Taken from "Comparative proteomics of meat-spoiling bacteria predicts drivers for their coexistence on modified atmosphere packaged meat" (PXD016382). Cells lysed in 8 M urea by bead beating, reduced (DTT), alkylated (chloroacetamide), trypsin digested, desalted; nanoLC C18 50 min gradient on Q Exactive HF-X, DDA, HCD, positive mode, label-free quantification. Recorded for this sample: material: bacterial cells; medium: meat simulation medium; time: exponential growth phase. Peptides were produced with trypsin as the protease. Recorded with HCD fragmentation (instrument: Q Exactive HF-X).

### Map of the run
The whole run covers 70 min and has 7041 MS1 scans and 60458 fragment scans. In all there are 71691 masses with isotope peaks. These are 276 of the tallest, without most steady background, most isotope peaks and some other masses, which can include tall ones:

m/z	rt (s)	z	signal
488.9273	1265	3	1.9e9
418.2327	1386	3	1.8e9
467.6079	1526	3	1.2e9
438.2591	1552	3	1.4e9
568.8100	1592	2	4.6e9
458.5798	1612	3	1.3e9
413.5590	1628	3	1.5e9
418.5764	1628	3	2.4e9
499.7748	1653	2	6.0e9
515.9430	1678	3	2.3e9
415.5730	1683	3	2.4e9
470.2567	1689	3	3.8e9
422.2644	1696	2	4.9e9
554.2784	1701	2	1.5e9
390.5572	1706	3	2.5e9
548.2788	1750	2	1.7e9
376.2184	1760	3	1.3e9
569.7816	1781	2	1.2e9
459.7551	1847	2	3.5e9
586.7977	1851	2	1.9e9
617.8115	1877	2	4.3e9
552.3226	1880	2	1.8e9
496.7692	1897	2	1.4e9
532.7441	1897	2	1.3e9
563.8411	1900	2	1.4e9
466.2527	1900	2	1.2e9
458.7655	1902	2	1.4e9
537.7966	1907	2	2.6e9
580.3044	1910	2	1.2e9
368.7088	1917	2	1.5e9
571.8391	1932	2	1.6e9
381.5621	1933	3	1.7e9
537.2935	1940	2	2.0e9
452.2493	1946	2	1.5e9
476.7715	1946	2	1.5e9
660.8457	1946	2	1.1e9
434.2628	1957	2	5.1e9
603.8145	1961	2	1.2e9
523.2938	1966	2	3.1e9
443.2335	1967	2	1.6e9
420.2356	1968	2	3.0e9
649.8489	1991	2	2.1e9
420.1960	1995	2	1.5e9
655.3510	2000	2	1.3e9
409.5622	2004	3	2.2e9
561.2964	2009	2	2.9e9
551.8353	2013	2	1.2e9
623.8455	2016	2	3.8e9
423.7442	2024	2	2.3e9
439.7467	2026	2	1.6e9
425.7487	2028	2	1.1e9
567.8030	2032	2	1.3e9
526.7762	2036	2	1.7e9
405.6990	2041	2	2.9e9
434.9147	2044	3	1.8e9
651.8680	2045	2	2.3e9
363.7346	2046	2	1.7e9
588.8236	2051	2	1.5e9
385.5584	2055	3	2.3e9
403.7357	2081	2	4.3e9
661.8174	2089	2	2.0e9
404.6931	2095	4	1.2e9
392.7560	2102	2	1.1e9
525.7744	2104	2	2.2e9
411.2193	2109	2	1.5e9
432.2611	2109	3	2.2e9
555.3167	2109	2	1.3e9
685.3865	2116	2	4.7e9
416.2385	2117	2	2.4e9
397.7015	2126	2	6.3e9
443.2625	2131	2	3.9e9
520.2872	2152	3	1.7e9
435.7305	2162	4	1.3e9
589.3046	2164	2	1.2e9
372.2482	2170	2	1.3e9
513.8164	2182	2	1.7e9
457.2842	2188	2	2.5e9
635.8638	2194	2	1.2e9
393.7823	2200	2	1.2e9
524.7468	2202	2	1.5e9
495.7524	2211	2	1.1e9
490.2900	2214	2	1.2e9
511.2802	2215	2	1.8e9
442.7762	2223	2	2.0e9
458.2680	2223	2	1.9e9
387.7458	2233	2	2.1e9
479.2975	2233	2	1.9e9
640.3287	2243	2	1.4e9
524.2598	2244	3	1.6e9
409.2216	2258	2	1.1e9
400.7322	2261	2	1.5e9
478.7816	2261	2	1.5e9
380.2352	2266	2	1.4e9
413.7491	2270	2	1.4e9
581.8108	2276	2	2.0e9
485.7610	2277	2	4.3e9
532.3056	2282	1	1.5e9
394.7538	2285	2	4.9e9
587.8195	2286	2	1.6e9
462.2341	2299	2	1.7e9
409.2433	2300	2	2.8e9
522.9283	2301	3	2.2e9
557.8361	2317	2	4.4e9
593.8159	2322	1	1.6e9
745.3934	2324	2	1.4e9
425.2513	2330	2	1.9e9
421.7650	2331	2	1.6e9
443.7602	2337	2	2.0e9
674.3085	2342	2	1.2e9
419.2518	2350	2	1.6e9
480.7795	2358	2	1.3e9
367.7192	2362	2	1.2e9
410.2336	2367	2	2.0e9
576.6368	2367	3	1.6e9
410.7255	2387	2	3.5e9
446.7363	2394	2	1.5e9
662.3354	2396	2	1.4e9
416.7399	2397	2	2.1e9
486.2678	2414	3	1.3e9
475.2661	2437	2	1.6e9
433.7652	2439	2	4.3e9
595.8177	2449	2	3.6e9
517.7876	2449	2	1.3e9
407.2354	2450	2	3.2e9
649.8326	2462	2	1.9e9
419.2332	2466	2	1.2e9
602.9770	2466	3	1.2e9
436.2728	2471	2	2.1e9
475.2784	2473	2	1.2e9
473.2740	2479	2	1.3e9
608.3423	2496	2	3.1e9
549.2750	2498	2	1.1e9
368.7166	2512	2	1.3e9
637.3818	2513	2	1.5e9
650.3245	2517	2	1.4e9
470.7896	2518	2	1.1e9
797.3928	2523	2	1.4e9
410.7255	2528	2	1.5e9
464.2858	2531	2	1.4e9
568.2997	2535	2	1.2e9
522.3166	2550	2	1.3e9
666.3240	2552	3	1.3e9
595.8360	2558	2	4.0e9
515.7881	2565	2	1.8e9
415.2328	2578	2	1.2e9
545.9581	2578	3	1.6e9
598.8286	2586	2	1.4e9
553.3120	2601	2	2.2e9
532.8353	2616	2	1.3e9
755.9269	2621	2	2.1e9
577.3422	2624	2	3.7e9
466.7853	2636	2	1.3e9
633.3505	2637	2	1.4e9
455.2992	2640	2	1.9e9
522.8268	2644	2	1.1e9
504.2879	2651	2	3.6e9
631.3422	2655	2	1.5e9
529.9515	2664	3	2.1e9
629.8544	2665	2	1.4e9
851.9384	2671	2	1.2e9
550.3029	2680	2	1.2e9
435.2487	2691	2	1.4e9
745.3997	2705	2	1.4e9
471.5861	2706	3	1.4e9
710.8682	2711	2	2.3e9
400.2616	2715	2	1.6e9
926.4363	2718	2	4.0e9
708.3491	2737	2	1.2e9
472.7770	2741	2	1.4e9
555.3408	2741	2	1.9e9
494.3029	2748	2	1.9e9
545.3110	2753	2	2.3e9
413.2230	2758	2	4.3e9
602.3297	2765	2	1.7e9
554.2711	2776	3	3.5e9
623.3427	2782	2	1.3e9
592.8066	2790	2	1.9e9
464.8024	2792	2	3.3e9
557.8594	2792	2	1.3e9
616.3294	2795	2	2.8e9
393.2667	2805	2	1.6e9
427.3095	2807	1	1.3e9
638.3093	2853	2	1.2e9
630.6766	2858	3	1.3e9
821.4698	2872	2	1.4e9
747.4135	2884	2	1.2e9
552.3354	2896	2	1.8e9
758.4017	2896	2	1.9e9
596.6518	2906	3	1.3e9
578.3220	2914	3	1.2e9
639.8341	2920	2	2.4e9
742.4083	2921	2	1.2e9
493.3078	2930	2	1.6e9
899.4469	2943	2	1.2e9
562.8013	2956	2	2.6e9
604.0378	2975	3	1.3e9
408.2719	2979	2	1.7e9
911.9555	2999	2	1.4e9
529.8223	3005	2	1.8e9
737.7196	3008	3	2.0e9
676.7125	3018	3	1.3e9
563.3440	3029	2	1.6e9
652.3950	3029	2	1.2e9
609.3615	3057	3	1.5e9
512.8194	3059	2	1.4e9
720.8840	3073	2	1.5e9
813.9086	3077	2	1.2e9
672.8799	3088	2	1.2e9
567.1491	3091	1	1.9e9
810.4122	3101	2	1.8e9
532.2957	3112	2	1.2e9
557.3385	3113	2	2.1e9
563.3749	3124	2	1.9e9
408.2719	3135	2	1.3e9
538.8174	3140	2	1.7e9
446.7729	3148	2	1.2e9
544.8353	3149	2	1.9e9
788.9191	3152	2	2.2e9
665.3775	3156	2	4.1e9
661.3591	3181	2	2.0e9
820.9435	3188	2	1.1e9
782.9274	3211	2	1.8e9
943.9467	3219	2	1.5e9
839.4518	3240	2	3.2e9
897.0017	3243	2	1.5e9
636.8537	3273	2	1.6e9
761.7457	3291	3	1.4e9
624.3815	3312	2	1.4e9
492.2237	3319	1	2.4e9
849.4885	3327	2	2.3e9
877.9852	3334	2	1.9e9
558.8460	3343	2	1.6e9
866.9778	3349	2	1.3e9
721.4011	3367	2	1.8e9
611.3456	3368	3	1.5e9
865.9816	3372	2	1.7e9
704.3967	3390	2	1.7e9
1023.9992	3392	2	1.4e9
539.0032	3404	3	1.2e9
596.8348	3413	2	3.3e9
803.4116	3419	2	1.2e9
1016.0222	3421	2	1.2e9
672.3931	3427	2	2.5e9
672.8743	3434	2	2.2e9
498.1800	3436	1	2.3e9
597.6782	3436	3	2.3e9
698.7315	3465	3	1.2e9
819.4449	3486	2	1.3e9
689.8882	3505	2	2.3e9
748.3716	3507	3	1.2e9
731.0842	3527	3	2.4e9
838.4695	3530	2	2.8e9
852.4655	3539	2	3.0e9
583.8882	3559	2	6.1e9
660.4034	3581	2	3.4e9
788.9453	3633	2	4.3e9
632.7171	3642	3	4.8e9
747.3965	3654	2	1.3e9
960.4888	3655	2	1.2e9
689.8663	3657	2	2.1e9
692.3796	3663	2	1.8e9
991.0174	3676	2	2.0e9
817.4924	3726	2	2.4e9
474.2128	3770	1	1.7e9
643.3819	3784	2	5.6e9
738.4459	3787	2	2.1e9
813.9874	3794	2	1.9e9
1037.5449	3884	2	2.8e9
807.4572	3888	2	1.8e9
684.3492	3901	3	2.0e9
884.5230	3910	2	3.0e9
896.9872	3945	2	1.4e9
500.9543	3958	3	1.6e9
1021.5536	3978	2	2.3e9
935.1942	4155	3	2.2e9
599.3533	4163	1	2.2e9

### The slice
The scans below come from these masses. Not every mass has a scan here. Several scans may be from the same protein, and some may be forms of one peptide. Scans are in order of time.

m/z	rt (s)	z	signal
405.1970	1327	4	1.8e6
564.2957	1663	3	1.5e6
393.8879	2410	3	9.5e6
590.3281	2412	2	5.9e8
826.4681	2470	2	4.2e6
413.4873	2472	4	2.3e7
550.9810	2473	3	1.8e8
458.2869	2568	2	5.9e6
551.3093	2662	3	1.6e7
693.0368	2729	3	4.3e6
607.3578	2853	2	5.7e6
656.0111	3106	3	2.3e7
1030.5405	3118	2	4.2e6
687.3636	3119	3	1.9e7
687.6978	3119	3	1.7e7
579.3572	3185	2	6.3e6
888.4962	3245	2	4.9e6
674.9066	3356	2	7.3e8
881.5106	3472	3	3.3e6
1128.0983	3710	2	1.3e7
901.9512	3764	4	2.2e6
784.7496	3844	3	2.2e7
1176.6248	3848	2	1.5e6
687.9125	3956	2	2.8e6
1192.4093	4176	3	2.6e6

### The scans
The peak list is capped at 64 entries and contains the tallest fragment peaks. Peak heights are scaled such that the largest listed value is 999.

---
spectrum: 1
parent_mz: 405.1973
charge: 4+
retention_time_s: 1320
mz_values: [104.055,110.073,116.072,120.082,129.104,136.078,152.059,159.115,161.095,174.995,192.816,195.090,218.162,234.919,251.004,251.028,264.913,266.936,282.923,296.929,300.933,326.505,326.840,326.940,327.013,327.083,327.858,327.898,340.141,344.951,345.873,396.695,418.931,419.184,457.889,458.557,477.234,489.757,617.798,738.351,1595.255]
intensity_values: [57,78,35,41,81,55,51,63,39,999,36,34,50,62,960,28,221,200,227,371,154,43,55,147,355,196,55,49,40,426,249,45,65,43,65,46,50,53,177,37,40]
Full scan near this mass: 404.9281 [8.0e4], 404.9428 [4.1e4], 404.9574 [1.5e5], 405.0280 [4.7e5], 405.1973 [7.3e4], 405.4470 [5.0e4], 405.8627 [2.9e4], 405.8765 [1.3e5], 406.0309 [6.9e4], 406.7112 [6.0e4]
Suggested sequence: unknown

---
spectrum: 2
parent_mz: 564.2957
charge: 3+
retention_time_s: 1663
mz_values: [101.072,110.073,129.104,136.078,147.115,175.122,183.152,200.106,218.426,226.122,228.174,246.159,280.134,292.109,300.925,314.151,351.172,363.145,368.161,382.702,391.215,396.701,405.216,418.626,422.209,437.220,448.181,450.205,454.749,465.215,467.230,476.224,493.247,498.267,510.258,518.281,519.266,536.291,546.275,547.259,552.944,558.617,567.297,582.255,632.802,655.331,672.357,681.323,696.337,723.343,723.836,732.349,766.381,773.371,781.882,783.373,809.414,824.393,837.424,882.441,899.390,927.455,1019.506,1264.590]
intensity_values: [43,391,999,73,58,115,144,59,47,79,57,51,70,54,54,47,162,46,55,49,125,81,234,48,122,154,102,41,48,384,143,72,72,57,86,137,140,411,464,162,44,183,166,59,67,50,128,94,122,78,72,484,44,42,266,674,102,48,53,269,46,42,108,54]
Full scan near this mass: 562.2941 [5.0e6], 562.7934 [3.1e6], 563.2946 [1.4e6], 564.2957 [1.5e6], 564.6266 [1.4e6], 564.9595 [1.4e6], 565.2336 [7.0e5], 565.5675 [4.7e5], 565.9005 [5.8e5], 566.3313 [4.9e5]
Suggested sequence: KVAQNMHVSEGTAYR [0.90]
Protein: CBS domain-containing protein (BTBSAS_10193, A0A1D2KCF5)
Peak assignments:
783.373  y7
732.349  y13++
110.073  immonium H
882.441  y8
781.882  y14++
405.216  b7++
558.617  precursor-NH3+++
567.297  y5
672.357  b6
391.215  y3-H2O
696.337  y6
175.122  y1
1019.506  y9
809.414  b7
510.258  y9++
396.701  b7-NH3++
723.343  y13-H2O++
136.078  immonium Y
723.836  y13-NH3++
493.247  y4-NH3
632.802  y11++
200.106  internal-AQ
498.267  b9++
228.174  b2
1264.590  y11
655.331  b6-NH3
454.749  b8++
314.151  internal-AQN
101.072  immonium Q
773.371  y14-NH3++

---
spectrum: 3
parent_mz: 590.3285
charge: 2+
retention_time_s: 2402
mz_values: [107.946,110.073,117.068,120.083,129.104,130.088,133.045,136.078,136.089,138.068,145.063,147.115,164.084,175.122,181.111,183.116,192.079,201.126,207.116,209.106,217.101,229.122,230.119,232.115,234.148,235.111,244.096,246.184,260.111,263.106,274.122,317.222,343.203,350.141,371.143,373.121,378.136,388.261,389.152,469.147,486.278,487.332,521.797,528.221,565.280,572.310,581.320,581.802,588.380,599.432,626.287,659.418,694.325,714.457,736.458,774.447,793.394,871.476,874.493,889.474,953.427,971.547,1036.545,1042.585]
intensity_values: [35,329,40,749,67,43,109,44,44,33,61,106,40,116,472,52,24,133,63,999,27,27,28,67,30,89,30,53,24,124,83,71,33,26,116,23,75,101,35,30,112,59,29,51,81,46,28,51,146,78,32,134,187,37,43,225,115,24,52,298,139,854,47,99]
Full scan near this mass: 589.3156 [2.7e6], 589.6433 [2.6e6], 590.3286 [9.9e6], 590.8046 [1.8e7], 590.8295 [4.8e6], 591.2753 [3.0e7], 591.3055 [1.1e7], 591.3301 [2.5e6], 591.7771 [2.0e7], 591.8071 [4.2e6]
Suggested sequence: HAPC(cam)DVLIVR [0.99]
Protein: Universal stress protein (BTBSAS_10282, A0A1D2JZV5)
Peak assignments:
209.106  b2
971.547  y8
181.111  a2
110.073  immonium H
175.122  y1
486.278  y8++
133.045  immonium C(cam)
1042.585  y9
599.432  y5
874.493  y7
714.457  y6
521.797  y9++
581.320  precursor-H2O++
373.121  internal-PC(cam)D
Looks chimeric with: GSFDDATVAAVK [z=2] - b2 145.063, y1 147.115, y2 246.184, y3 317.222, y4 388.261, y5 487.332, y6 588.380, y7 659.418, y8 774.447, y9 889.474, y10 1036.545

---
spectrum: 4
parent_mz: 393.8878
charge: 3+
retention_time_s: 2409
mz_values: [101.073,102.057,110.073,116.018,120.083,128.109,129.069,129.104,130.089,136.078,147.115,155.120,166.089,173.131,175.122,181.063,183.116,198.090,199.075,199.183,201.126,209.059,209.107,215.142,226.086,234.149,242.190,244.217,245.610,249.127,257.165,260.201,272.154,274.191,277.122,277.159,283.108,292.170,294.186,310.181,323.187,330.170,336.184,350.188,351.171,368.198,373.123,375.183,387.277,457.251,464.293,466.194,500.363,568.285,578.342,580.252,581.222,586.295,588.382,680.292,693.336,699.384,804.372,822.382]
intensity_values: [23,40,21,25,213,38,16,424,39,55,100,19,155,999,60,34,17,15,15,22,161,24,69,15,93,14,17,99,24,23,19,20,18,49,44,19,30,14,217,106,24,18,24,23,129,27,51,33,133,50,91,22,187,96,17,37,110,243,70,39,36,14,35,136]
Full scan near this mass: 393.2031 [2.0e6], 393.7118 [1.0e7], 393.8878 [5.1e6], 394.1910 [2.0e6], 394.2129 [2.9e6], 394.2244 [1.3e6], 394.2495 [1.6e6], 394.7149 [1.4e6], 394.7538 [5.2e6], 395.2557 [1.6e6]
Suggested sequence: HAPC(cam)DVLIVR [0.90]
Protein: Universal stress protein (BTBSAS_10282, A0A1D2JZV5)
Peak assignments:
500.363  y4
387.277  y3
581.222  b5
209.107  b2
175.122  y1
274.191  y2
680.292  b6
466.194  b4
110.073  immonium H
257.165  y2-NH3
292.170  y7+++

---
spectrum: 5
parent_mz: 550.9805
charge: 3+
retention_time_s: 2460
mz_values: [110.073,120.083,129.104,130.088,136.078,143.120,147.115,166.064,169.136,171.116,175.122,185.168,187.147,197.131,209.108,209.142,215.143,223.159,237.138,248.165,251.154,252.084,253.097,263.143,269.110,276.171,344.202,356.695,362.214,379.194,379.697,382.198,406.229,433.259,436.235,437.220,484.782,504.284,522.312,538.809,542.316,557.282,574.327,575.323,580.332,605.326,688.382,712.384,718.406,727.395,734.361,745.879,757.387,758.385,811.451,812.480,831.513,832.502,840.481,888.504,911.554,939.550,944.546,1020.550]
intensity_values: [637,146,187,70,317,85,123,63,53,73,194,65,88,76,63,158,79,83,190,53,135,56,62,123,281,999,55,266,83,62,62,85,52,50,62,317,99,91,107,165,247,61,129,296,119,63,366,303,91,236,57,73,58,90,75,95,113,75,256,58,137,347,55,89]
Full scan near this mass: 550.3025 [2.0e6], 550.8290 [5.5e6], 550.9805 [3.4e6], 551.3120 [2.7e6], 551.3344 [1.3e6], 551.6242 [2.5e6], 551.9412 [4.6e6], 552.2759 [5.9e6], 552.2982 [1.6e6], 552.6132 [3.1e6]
Suggested sequence: RNNATLGLVHAIDTR [0.99]
Protein: Universal stress protein (BTBSAS_10282, A0A1D2JZV5)
Peak assignments:
276.171  y2
110.073  immonium H
688.382  b13++
939.550  b9
437.220  internal-HAID
712.384  y6
575.323  y5
356.695  y6++
840.481  b8
727.395  b7
175.122  y1
237.138  internal-VH
538.809  b10++
209.142  internal-VH-CO
911.554  a9
574.327  b11++
812.480  a8
504.284  y4
187.147  internal-TL-CO
143.120  internal-LG-CO
215.143  internal-TL
197.131  internal-TL-H2O
811.451  y7
171.116  internal-LG
209.108  internal-HA
557.282  b5
406.229  y7++

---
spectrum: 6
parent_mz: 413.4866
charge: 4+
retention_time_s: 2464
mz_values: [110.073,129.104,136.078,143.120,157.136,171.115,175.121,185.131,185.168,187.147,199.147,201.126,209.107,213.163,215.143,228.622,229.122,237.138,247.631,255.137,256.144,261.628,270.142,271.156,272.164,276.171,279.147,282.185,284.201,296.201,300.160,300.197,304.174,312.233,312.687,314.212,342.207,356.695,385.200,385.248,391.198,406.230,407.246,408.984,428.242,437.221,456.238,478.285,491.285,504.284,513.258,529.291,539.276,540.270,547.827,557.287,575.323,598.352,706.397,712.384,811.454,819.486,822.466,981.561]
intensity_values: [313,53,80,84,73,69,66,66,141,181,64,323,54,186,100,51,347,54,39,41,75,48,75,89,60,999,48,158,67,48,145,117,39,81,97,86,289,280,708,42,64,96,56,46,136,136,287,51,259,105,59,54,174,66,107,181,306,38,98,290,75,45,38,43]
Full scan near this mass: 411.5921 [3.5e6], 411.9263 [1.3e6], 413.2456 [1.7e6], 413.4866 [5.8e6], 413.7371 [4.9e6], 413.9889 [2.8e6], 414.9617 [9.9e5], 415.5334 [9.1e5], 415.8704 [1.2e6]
The same neutral mass as scan 5, in a different charge state and at about the same time. Recurring here: that scan's y1, y2, y4, y5, y6, y6++, y7 and y7++.
Suggested sequence: RNNATLGLVHAIDTR [0.99]
Protein: Universal stress protein (BTBSAS_10282, A0A1D2JZV5)
Peak assignments:
276.171  y2
385.200  b3
229.122  internal-ID
201.126  internal-ID-CO
110.073  immonium H
575.323  y5
712.384  y6
456.238  b4
356.695  y6++
491.285  y9++
213.163  internal-LV
187.147  internal-TL-CO
557.287  b5
539.276  b5-H2O
300.160  internal-AID
185.168  internal-LV-CO
437.221  internal-HAID
428.242  a4
547.827  y10++
504.284  y4
215.143  internal-TL
406.230  y7++
271.156  b2
143.120  internal-LG-CO
811.454  y7
270.142  b5-H2O++
157.136  internal-AI-CO
171.115  internal-LG
284.201  internal-LGL
175.121  y1
185.131  internal-AI
391.198  y3
272.164  internal-TLG
407.246  internal-GLVH
237.138  internal-VH
529.291  a5
209.107  internal-HA
228.622  b4++
279.147  b5++
408.984  precursor-H2O++++
981.561  y9
385.248  internal-TLGL
822.466  b8-H2O
598.352  y11++

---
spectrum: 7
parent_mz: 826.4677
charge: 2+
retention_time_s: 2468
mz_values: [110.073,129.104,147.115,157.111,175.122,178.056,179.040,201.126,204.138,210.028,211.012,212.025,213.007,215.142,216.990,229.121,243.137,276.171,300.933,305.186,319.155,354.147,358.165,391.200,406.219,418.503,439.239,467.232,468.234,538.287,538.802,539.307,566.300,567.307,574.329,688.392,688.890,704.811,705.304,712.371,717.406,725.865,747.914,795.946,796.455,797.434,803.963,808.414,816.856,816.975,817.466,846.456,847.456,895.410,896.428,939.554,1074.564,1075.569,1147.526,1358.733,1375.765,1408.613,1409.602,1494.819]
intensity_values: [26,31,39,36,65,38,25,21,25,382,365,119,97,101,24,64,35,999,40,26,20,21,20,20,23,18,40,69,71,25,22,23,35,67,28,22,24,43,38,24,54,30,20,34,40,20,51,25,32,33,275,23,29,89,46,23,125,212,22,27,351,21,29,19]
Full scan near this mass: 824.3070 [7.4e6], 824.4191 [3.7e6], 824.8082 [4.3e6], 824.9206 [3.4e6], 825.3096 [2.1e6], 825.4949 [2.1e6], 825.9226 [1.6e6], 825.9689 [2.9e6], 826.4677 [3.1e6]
Suggested sequence: RNNATLGLVHAIDTR with an M+1 precursor [0.99]
Protein: Universal stress protein (BTBSAS_10282, A0A1D2JZV5)
Peak assignments:
276.171  y2
1375.765  b13
817.466  precursor-NH3++
175.122  y1
157.111  y1-H2O
816.975  precursor-H2O++
574.329  b11++
1358.733  b13-NH3
110.073  immonium H
688.890  b13++ isotope
712.371  y6
939.554  b9
539.307  y10-NH3++
688.392  b13++
538.802  b10++
747.914  y14++
391.200  y3
1494.819  y14

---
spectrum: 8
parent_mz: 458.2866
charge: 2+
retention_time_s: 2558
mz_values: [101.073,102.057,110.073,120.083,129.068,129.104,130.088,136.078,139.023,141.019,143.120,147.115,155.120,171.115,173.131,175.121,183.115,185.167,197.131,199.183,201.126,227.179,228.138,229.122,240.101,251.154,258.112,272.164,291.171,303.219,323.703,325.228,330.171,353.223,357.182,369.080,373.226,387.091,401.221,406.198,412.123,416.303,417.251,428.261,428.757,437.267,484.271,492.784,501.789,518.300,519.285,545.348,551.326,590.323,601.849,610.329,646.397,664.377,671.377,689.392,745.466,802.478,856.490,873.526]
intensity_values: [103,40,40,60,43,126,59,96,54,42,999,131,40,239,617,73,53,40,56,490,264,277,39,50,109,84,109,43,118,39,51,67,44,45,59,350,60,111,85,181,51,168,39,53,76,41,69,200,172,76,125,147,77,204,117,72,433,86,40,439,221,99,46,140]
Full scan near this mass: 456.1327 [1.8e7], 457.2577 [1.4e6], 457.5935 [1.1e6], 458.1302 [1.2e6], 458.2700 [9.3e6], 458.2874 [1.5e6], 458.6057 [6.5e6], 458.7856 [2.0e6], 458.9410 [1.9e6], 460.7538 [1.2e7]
Suggested sequence: ILVAIDGSK [0.99]
Protein: Universal stress protein (BTBSAS_10282, A0A1D2JZV5)
Peak assignments:
199.183  a2
689.392  y7
227.179  b2
590.323  y6
406.198  y4
147.115  y1
129.104  y1-H2O
519.285  y5
291.171  y3
802.478  y8
130.088  y1-NH3
357.182  internal-AIDG
671.377  y7-H2O
Looks chimeric with: GLTVEQVTELRK [z=3] - b2 171.115, b3 272.164, y2 303.219, y3 416.303, y4 545.348, y5 646.397, y6 745.466, y7 873.526

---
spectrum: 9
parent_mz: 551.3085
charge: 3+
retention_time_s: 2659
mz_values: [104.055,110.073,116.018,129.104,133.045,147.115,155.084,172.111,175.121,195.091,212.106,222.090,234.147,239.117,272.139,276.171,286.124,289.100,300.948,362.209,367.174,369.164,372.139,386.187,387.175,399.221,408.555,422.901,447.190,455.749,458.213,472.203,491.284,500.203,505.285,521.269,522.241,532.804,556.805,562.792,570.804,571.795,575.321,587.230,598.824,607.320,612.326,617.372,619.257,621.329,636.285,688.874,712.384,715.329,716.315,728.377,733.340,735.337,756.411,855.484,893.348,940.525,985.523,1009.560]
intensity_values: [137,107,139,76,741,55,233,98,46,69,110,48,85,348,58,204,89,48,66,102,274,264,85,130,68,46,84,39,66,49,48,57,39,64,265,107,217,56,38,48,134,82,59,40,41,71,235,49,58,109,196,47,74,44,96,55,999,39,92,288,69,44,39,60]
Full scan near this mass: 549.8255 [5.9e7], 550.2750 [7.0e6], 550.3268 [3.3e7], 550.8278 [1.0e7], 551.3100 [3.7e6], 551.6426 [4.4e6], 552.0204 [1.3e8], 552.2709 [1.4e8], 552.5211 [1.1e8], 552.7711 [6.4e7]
Compared with scan 5, the neutral mass is about 0.98 Da heavier. Recurring here: scan 5's y1, y2, y5 and y6. Moved by the same mass, divided by the ion's charge: that scan's b7 to 728.377, b9 to 940.525, b13++ to 688.874.
Suggested sequence: RN(deam)NATLGLVHAIDTR [0.65]; or RNN(deam)ATLGLVHAIDTR [0.15]; or something unlisted [0.20]
Protein: Universal stress protein (BTBSAS_10282, A0A1D2JZV5), if the peptide is right
Peak assignments for the first candidate:
276.171  y2
386.187  b3
110.073  immonium H
712.384  y6
575.321  y5
272.139  b2
728.377  b7
688.874  b13++
175.121  y1
940.525  b9
491.284  y9++

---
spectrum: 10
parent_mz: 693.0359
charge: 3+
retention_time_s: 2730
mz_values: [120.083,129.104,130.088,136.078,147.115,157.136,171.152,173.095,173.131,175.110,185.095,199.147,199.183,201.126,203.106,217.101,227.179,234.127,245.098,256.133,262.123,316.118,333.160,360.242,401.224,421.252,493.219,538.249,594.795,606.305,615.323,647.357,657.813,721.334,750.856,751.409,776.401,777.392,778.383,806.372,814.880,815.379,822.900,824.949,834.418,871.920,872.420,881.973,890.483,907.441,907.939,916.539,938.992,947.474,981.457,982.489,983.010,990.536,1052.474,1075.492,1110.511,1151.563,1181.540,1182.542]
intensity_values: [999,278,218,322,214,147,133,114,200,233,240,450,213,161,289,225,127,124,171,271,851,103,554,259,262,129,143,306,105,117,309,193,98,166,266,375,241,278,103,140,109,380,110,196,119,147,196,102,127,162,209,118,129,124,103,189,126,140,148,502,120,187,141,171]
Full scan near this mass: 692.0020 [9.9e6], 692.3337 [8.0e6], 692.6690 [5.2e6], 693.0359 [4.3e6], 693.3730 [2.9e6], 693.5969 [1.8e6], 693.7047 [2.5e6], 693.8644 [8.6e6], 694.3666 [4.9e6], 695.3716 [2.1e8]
Suggested sequence: LSNNFTQQEVADKLNISR [0.90]
Protein: XRE family transcriptional regulator (CNY62_05810, A0A291BXG3)
Peak assignments:
120.083  immonium F
751.409  y13++
173.131  a2
824.949  y14++
201.126  b2
938.992  y16++
916.539  y8
881.973  y15++

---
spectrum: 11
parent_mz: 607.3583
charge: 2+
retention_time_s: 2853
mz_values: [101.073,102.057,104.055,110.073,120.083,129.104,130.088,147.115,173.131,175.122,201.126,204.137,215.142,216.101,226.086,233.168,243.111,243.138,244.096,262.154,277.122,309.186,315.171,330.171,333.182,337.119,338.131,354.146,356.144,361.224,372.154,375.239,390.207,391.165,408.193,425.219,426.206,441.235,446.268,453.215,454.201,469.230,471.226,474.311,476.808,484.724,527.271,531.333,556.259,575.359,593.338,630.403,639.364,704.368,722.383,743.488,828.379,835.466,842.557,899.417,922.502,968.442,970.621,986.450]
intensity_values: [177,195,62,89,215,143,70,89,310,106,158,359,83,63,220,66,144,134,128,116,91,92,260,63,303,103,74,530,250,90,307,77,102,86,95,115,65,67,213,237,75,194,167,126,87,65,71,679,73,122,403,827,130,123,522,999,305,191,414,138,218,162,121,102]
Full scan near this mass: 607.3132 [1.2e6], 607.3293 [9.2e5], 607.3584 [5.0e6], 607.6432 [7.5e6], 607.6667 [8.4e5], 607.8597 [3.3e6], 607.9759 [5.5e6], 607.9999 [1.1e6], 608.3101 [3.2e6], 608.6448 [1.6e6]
Suggested sequence: ENQVIVGLVSR [0.99]
Protein: CBS domain-containing protein (BTBSAS_10193, A0A1D2KCF5)
Peak assignments:
743.488  y7
630.403  y6
531.333  y5
354.146  b3-H2O
842.557  y8
372.154  b3
453.215  b4-H2O
226.086  b2-H2O
102.057  a1
101.073  immonium Q
471.226  b4
243.111  internal-NQ
244.096  b2
474.311  y4
970.621  y9
262.154  y2
175.122  y1
361.224  y3
476.808  y9-H2O++
454.201  b4-NH3
216.101  a2
Looks chimeric with: MSHISTGGGASLEFIEGK [z=3] - y1 147.115, y2 204.137, y3 333.182, b3 356.144, y4 446.268, b4 469.230, b5 556.259, y5 593.338, y6 722.383, b9 828.379, y7 835.466, b10 899.417, y8 922.502, b11 986.450

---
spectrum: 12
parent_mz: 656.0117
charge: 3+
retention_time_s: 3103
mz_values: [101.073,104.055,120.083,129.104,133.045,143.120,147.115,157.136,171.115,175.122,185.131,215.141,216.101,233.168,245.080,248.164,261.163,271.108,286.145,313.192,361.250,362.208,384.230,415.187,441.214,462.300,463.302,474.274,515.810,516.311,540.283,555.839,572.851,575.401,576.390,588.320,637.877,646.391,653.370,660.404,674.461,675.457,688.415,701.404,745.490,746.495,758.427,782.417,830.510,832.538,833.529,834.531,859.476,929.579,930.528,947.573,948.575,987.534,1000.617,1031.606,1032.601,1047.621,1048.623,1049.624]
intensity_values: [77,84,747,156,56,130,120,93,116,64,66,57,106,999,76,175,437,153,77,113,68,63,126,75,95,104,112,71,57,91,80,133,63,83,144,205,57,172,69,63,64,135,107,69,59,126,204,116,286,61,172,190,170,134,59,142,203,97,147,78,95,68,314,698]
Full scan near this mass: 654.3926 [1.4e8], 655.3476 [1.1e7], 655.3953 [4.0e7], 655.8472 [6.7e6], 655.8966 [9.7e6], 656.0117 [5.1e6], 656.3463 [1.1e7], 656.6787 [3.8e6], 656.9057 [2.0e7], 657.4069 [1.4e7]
Suggested sequence: FKADLIMC(cam)GATGLNAVER [0.90]
Protein: Universal stress protein (BTBSAS_10282, A0A1D2JZV5)
Peak assignments:
120.083  immonium F
588.320  y5
758.427  y7
859.476  y8
688.415  b6
987.534  y10
104.055  immonium M
474.274  y4
701.404  y6
175.122  y1
133.045  immonium C(cam)
Looks chimeric with: ALQAVGLEVTAIK [z=2] - y1 147.115, b2 185.131, b3 313.192, b4 384.230, y6 660.404, y8 830.510, y9 929.579, y10 1000.617

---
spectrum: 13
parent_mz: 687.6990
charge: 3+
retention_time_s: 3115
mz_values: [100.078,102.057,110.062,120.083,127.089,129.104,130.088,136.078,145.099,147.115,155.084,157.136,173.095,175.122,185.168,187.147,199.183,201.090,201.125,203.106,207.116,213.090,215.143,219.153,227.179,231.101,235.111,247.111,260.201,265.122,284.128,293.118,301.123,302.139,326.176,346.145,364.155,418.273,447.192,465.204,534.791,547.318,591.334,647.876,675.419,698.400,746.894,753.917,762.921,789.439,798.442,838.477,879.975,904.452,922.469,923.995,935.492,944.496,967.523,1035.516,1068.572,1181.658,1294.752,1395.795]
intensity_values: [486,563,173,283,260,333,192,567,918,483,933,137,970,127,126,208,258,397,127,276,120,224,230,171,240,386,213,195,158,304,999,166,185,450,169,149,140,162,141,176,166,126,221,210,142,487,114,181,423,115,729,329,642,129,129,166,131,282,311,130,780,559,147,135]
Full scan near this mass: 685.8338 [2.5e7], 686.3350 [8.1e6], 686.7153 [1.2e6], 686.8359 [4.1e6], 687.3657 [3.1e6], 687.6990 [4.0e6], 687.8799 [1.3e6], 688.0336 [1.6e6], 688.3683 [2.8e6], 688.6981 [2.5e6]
Suggested sequence: ATEYAETLLTEYKESAIK with an M+1 precursor [0.99]
Protein: Universal stress protein (BTBSAS_10282, A0A1D2JZV5)
Peak assignments:
284.128  b3-H2O
173.095  b2
155.084  b2-H2O
145.099  a2
1068.572  y9
798.442  y14++
879.975  y15++
136.078  immonium Y
102.057  immonium E
1181.658  y10
698.400  y12++
147.115  y1
302.139  b3
762.921  y13++
201.090  internal-AE
231.101  internal-TE
129.104  y1-H2O
838.477  y7
967.523  y8
265.122  internal-EY-CO
944.496  y16++
203.106  internal-TE-CO
199.183  internal-LL-CO
227.179  internal-LL
215.143  internal-TL
213.090  internal-TE-H2O
591.334  y10++
235.111  internal-YA
647.876  y11++
187.147  internal-TL-CO
130.088  y1-NH3
753.917  y13-H2O++
465.204  b4
293.118  internal-EY
534.791  y9++
418.273  y4
260.201  y2
346.145  internal-EYA-H2O
1294.752  y11
675.419  y6
447.192  b4-H2O
364.155  internal-EYA
1395.795  y12
935.492  y16-H2O++
201.125  y4-NH3++
547.318  y5
207.116  internal-YA-CO
789.439  y14-H2O++

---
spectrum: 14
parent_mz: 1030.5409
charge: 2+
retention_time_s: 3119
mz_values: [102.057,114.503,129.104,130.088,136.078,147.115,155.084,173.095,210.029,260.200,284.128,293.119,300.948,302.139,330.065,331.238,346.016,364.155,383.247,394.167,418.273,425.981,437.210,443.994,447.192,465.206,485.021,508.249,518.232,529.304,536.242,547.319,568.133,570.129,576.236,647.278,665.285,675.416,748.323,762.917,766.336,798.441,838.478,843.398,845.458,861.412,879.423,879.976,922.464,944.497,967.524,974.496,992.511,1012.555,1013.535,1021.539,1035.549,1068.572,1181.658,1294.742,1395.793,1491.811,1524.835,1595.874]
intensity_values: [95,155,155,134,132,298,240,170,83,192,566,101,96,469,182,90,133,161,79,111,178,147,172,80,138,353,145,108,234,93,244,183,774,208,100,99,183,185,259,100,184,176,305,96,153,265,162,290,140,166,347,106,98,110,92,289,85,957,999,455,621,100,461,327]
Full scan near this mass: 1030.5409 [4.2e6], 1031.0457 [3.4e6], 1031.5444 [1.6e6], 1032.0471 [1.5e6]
Suggested sequence: ATEYAETLLTEYKESAIK [0.99]
Protein: Universal stress protein (BTBSAS_10282, A0A1D2JZV5)
Peak assignments:
1181.658  y10
1068.572  y9
1395.793  y12
284.128  b3-H2O
302.139  b3
1524.835  y13
1294.742  y11
465.206  b4
967.524  y8
1595.874  y14
838.478  y7
147.115  y1
879.976  y15++
1021.539  precursor-H2O++
861.412  b8-H2O
748.323  b7-H2O
536.242  b5
155.084  b2-H2O
518.232  b5-H2O
260.200  y2
675.416  y6
766.336  b7
547.319  y5
665.285  b6
418.273  y4
798.441  y14++
437.210  a4
173.095  b2
944.497  y16++
879.423  b8
364.155  internal-EYA
129.104  y1-H2O
447.192  b4-H2O
130.088  y1-NH3
136.078  immonium Y
394.167  internal-TEY
508.249  a5
974.496  b9-H2O
293.119  internal-EY
762.917  y13++
647.278  b6-H2O
992.511  b9
102.057  immonium E
529.304  y5-H2O
331.238  y3

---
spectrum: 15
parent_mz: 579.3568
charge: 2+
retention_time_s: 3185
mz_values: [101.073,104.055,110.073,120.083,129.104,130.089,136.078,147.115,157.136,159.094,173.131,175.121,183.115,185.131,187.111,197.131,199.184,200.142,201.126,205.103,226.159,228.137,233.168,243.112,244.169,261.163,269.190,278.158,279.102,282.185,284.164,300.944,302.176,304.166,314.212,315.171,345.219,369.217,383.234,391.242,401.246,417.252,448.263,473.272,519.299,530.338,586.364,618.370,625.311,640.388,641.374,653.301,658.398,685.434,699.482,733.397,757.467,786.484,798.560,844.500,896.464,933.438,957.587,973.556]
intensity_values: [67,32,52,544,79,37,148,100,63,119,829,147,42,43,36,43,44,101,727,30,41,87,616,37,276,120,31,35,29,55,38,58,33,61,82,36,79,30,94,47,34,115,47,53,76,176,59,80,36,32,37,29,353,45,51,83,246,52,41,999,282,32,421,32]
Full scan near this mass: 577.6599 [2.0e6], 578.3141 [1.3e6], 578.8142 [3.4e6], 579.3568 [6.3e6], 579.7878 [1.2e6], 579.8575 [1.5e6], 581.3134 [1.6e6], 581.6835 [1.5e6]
Suggested sequence: SLISVQIIER [0.99]
Protein: CBS domain-containing protein (BTBSAS_10193, A0A1D2KCF5)
Peak assignments:
844.500  y7
173.131  a2
201.126  b2
957.587  y8
658.398  y5
757.467  y6
530.338  y4
175.121  y1
417.252  y3
200.142  internal-VQ-CO
383.234  b4-H2O
228.137  internal-VQ
314.212  b3
101.073  immonium Q
304.166  y2
183.115  b2-H2O
641.374  y5-NH3
315.171  internal-SVQ
187.111  internal-SV
401.246  b4
640.388  y5-H2O
Looks chimeric with: FIYDVAGFPK [z=2] - y1 147.115, y2 244.169, b2 261.163, y3 391.242, y4 448.263, y5 519.299, y6 618.370, y7 733.397, y8 896.464

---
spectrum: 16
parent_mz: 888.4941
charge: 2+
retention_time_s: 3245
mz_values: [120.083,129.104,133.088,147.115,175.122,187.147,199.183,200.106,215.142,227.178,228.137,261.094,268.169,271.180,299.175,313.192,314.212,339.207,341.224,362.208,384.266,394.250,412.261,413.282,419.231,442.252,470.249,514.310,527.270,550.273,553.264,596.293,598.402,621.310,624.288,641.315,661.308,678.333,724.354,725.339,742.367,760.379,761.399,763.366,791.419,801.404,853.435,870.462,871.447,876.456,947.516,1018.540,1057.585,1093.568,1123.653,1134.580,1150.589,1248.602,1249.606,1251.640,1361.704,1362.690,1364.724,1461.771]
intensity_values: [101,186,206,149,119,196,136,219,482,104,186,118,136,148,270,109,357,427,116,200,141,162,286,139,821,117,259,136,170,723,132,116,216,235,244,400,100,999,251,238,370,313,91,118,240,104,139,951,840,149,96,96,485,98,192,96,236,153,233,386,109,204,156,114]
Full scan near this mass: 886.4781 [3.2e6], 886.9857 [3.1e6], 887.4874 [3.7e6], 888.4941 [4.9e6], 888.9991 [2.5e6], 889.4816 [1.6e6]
Suggested sequence: GAAVLITGGFGTNEEVIK [0.90]
Protein: CBS domain-containing protein (BTBSAS_10193, A0A1D2KCF5)
Peak assignments:
1251.640  y12
412.261  b5
299.175  b4
1150.589  y11
200.106  b3
129.104  y1-H2O
394.250  b5-H2O
1364.724  y13
147.115  y1
271.180  a4
384.266  a5
120.083  immonium F
1093.568  y10
1018.540  y9-H2O

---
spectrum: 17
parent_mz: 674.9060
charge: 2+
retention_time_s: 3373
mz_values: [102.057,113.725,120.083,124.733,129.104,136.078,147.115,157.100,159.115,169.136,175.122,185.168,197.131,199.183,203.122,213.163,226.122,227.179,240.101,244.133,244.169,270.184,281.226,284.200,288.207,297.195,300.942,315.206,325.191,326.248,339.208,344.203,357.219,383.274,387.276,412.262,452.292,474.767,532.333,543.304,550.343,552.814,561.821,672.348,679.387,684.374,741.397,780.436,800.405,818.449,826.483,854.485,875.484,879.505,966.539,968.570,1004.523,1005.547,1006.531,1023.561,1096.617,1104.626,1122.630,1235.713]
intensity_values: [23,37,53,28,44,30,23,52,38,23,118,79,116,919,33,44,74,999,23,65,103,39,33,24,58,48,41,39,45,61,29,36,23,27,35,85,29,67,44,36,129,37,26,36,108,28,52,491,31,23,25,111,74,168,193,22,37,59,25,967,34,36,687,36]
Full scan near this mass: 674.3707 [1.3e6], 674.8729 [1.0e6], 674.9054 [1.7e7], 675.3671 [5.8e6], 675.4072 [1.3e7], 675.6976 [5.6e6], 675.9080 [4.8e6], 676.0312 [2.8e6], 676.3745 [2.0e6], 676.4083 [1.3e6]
Suggested sequence: LLVGSVTEYVIR [0.99]
Protein: Universal stress protein (BTBSAS_10282, A0A1D2JZV5)
Peak assignments:
227.179  b2
1023.561  y9
199.183  a2
1122.630  y10
780.436  y6
966.539  y8
879.505  y7
550.343  y4
175.122  y1
679.387  y5
185.168  internal-LV-CO
226.122  internal-VGS-H2O
474.767  y8-H2O++
244.133  internal-VGS
326.248  b3
1005.547  y9-H2O
288.207  y2
157.100  internal-VG
213.163  internal-LV
532.333  y4-H2O
129.104  internal-VG-CO
270.184  internal-LVG
552.814  y10-H2O++
1235.713  y11
1104.626  y10-H2O
387.276  y3
136.078  immonium Y
452.292  b5-H2O
383.274  b4
561.821  y10++
1006.531  y9-NH3
357.219  internal-LVGS
102.057  immonium E
Looks chimeric with: DADRIIGLLEQQEMPAPK [z=3] - y1 147.115, y2 244.169, y3 315.206, y4 412.262, y5 543.304, y6 672.348, b6 684.374, b7 741.397, y7 800.405, b8 854.485, b10 1096.617

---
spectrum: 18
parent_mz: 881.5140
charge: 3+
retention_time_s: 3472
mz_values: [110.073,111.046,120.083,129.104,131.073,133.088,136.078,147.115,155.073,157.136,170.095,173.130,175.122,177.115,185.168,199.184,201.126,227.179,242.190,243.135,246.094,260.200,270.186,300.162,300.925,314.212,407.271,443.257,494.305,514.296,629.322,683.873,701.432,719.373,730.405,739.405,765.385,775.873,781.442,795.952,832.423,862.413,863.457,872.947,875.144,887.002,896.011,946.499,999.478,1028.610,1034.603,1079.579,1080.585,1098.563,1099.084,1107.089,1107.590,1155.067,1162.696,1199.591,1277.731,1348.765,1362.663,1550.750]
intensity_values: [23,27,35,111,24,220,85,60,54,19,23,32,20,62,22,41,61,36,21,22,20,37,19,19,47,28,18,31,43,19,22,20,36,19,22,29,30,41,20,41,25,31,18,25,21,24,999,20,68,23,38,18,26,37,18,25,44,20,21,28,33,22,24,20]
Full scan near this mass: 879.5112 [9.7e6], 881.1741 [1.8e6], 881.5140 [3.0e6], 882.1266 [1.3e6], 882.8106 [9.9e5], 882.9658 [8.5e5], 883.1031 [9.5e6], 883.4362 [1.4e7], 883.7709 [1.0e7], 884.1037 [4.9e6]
Suggested sequence: unknown

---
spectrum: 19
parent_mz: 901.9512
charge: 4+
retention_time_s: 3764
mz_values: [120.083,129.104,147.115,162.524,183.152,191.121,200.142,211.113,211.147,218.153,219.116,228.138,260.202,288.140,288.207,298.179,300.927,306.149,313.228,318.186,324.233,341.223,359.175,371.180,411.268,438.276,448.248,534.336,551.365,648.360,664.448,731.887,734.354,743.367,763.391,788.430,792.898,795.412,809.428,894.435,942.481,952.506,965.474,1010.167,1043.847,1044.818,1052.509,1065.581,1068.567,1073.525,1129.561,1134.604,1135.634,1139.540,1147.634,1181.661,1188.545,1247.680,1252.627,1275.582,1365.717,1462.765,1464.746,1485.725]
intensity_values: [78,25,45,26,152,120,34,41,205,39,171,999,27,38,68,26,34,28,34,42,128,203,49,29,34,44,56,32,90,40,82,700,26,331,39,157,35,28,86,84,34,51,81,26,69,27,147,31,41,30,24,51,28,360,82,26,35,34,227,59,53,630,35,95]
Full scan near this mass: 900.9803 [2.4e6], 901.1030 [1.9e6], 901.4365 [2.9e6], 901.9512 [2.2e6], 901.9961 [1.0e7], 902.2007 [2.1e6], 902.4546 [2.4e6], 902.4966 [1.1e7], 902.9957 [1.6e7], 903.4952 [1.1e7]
Relative to scan 14, this peptide measures about 1544.71 Da heavier. The peaks in common include scan 14's y1, y2, y9 and y10.
Suggested sequence: AFSAVTSYDGAMTDKATEYAETLLTEYKESAIK [0.90]
Protein: Universal stress protein (BTBSAS_10282, A0A1D2JZV5)
Peak assignments:
219.116  b2
191.121  a2
120.083  immonium F
1043.847  y28+++
359.175  b4-H2O
147.115  y1
1068.567  y9
288.140  b3-H2O
313.228  y3-H2O
306.149  b3
260.202  y2
1010.167  y27+++
1181.661  y10
129.104  y1-H2O
1129.561  y31+++
Looks chimeric with: LNIPIISSAMDTVTEAK [z=2] - y2 218.153, b2 228.138, b3 341.223, b4 438.276, y4 448.248, b5 551.365, b6 664.448, y7 763.391, y8 894.435, y9 965.474, y10 1052.509, y11 1139.540, y12 1252.627, y13 1365.717, y14 1462.765

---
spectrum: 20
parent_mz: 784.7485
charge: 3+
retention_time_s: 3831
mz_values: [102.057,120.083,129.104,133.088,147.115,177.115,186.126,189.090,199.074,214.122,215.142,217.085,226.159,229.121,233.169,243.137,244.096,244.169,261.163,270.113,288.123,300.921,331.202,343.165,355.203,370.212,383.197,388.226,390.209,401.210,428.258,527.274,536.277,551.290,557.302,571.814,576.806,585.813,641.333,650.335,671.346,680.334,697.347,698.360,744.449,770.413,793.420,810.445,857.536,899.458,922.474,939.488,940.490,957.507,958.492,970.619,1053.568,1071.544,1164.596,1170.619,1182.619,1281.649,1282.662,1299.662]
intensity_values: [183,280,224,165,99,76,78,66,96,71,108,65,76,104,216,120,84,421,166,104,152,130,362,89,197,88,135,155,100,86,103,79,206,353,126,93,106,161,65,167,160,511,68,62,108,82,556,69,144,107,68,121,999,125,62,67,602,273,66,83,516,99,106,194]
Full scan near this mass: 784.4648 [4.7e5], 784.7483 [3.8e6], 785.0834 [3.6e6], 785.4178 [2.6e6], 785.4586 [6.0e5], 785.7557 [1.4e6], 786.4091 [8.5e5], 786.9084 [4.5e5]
Suggested sequence: ESAIKEGLENVEIFIEYGSPK [0.99]
Protein: Universal stress protein (BTBSAS_10282, A0A1D2JZV5)
Peak assignments:
940.490  y8
1053.568  y9
793.420  y7
1182.619  y10
680.334  y6
244.169  y2
331.202  y3
551.290  y5
120.083  immonium F
1071.544  b10
129.104  y1-H2O
233.169  internal-IF-CO
536.277  b10++
1299.662  b12
102.057  a1
650.335  b12++
261.163  internal-IF
585.813  b11++
388.226  y4
288.123  b3
383.197  b4-H2O
957.507  b9
939.488  b9-H2O
243.137  internal-LE
215.142  internal-LE-CO
1282.662  b12-H2O isotope
576.806  b11-H2O++
229.121  internal-VE
270.113  b3-H2O
428.258  internal-IKEG
390.209  internal-EIF
1281.649  b12-H2O
147.115  y1
199.074  b2-H2O
343.165  internal-ENV
370.212  y4-H2O
401.210  b4
244.096  internal-EN
1170.619  b11
527.274  b10-H2O++
186.126  internal-NV-CO
226.159  y2-H2O
214.122  internal-NV
810.445  b8-H2O
922.474  y8-H2O
189.090  a2
217.085  b2

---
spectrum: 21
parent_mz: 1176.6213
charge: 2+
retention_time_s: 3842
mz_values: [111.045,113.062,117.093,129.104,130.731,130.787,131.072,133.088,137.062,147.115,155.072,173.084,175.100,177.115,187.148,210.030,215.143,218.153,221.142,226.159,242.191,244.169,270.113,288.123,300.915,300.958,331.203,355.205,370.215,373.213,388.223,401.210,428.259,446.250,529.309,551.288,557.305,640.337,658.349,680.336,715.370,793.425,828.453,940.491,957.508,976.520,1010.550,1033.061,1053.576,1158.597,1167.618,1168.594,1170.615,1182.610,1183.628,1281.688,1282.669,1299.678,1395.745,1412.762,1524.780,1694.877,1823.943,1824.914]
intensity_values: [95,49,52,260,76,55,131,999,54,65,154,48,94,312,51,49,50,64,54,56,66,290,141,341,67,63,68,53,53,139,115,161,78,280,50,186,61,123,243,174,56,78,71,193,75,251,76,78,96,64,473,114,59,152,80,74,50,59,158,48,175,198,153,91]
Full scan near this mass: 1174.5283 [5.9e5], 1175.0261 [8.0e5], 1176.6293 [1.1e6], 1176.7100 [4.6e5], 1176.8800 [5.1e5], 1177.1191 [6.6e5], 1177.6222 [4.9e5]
Same neutral mass as scan 20, at another charge and at about the same time. Recurring here: scan 20's y3, y4, y5, y6, y7, y8, y9 and y10.
Suggested sequence: ESAIKEGLENVEIFIEYGSPK [0.99]
Protein: Universal stress protein (BTBSAS_10282, A0A1D2JZV5)
Peak assignments:
1167.618  precursor-H2O++
288.123  b3
244.169  y2
129.104  y1-H2O
976.520  y17++
658.349  b6
1694.877  y15
940.491  y8
551.288  y5
1524.780  y13
680.336  y6
401.210  b4
1395.745  y12
1823.943  y16
1182.610  y10
270.113  b3-H2O
373.213  a4
640.337  b6-H2O
388.223  y4
1053.576  y9
1033.061  y18++
793.425  y7
428.259  internal-IKEG
957.508  b9
1281.688  y11
828.453  b8
331.203  y3
242.191  internal-IK
147.115  y1
1299.678  b12
1170.615  b11
226.159  y2-H2O
715.370  b7
370.215  y4-H2O
529.309  b5
1412.762  b13

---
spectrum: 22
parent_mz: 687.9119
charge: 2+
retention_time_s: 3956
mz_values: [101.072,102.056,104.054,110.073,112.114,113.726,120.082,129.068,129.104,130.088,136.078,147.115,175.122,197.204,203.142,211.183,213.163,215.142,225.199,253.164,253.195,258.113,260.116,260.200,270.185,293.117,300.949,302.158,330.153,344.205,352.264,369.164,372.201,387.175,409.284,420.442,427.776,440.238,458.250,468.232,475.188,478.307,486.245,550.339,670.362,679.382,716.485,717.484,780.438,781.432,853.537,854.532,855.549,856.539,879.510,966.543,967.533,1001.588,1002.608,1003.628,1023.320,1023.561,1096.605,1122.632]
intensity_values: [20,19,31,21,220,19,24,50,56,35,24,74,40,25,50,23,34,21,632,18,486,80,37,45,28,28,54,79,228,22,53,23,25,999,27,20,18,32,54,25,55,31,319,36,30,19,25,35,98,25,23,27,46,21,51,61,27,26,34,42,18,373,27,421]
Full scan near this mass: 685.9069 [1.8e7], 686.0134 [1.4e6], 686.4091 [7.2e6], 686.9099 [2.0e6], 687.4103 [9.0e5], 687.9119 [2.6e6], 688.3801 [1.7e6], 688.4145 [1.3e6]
Relative to scan 17, this peptide measures about 26.01 Da heavier. Recurring here: scan 17's y1, y4, y5, y6, y7, y8, y9 and y10. Moved by the same mass: that scan's b2 to 253.195, b3 to 352.264, b4 to 409.284.
Suggested sequence: (+26)-LLVGSVTEYVIR [0.75]; or something unlisted [0.25]
Protein: Universal stress protein (BTBSAS_10282, A0A1D2JZV5), if the peptide is right
Peak assignments:
225.199  a2
253.195  b2
1122.632  y10
1023.561  y9
112.114  a1
780.438  y6
966.543  y8
352.264  b3
879.510  y7
175.122  y1
550.339  y4
213.163  internal-LV
478.307  b5-H2O
270.185  internal-LVG
293.117  internal-EY
409.284  b4
136.078  immonium Y
679.382  y5
102.056  immonium E

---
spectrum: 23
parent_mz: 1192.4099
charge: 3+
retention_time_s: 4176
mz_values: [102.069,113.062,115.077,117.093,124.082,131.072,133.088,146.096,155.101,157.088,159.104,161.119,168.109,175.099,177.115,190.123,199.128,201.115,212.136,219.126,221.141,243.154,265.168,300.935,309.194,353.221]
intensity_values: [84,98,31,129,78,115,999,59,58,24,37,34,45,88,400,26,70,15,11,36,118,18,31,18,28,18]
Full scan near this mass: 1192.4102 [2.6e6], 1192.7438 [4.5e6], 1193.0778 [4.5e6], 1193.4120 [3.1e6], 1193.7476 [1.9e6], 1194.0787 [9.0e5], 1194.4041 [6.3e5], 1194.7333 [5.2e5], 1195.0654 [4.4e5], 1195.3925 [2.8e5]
Suggested sequence: unidentified

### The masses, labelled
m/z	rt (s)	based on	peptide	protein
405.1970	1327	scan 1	not assigned	-
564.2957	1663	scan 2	KVAQNMHVSEGTAYR	CBS domain-containing protein (A0A1D2KCF5)
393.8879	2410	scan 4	HAPC(cam)DVLIVR	Universal stress protein (A0A1D2JZV5)
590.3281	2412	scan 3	HAPC(cam)DVLIVR	Universal stress protein (A0A1D2JZV5)
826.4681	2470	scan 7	RNNATLGLVHAIDTR with an M+1 precursor	Universal stress protein (A0A1D2JZV5)
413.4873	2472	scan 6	RNNATLGLVHAIDTR	Universal stress protein (A0A1D2JZV5)
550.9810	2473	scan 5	RNNATLGLVHAIDTR	Universal stress protein (A0A1D2JZV5)
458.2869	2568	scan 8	ILVAIDGSK	Universal stress protein (A0A1D2JZV5)
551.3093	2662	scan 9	RN(deam)NATLGLVHAIDTR (uncertain)	Universal stress protein (A0A1D2JZV5), if the peptide is right
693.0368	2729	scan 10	LSNNFTQQEVADKLNISR	XRE family transcriptional regulator (A0A291BXG3)
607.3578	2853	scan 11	ENQVIVGLVSR	CBS domain-containing protein (A0A1D2KCF5)
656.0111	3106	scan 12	FKADLIMC(cam)GATGLNAVER	Universal stress protein (A0A1D2JZV5)
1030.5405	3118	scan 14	ATEYAETLLTEYKESAIK	Universal stress protein (A0A1D2JZV5)
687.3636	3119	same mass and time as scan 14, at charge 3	ATEYAETLLTEYKESAIK	Universal stress protein (A0A1D2JZV5)
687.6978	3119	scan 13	ATEYAETLLTEYKESAIK with an M+1 precursor	Universal stress protein (A0A1D2JZV5)
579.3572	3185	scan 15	SLISVQIIER	CBS domain-containing protein (A0A1D2KCF5)
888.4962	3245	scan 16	GAAVLITGGFGTNEEVIK	CBS domain-containing protein (A0A1D2KCF5)
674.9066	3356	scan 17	LLVGSVTEYVIR	Universal stress protein (A0A1D2JZV5)
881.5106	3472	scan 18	not assigned	-
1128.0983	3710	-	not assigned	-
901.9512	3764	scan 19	AFSAVTSYDGAMTDKATEYAETLLTEYKESAIK	Universal stress protein (A0A1D2JZV5)
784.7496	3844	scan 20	ESAIKEGLENVEIFIEYGSPK	Universal stress protein (A0A1D2JZV5)
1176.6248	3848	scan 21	ESAIKEGLENVEIFIEYGSPK	Universal stress protein (A0A1D2JZV5)
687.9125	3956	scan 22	(+26)-LLVGSVTEYVIR (uncertain)	Universal stress protein (A0A1D2JZV5), if the peptide is right
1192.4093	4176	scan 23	not assigned	-

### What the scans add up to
- Scans 2, 11, 15 and 16: 4 peptides of CBS domain-containing protein (BTBSAS_10193, A0A1D2KCF5). These scans cover residues 25-39, 135-152, 289-299 and 428-437 of its 437 residues.
- Scans 3, 4, 5, 6, 7, 8, 12, 13, 14, 17, 19, 20 and 21: 8 peptides of Universal stress protein (BTBSAS_10282, A0A1D2JZV5). These scans cover residues 8-16, 31-94 and 105-144 of its 153 residues. Scans 9 and 22 may belong here too.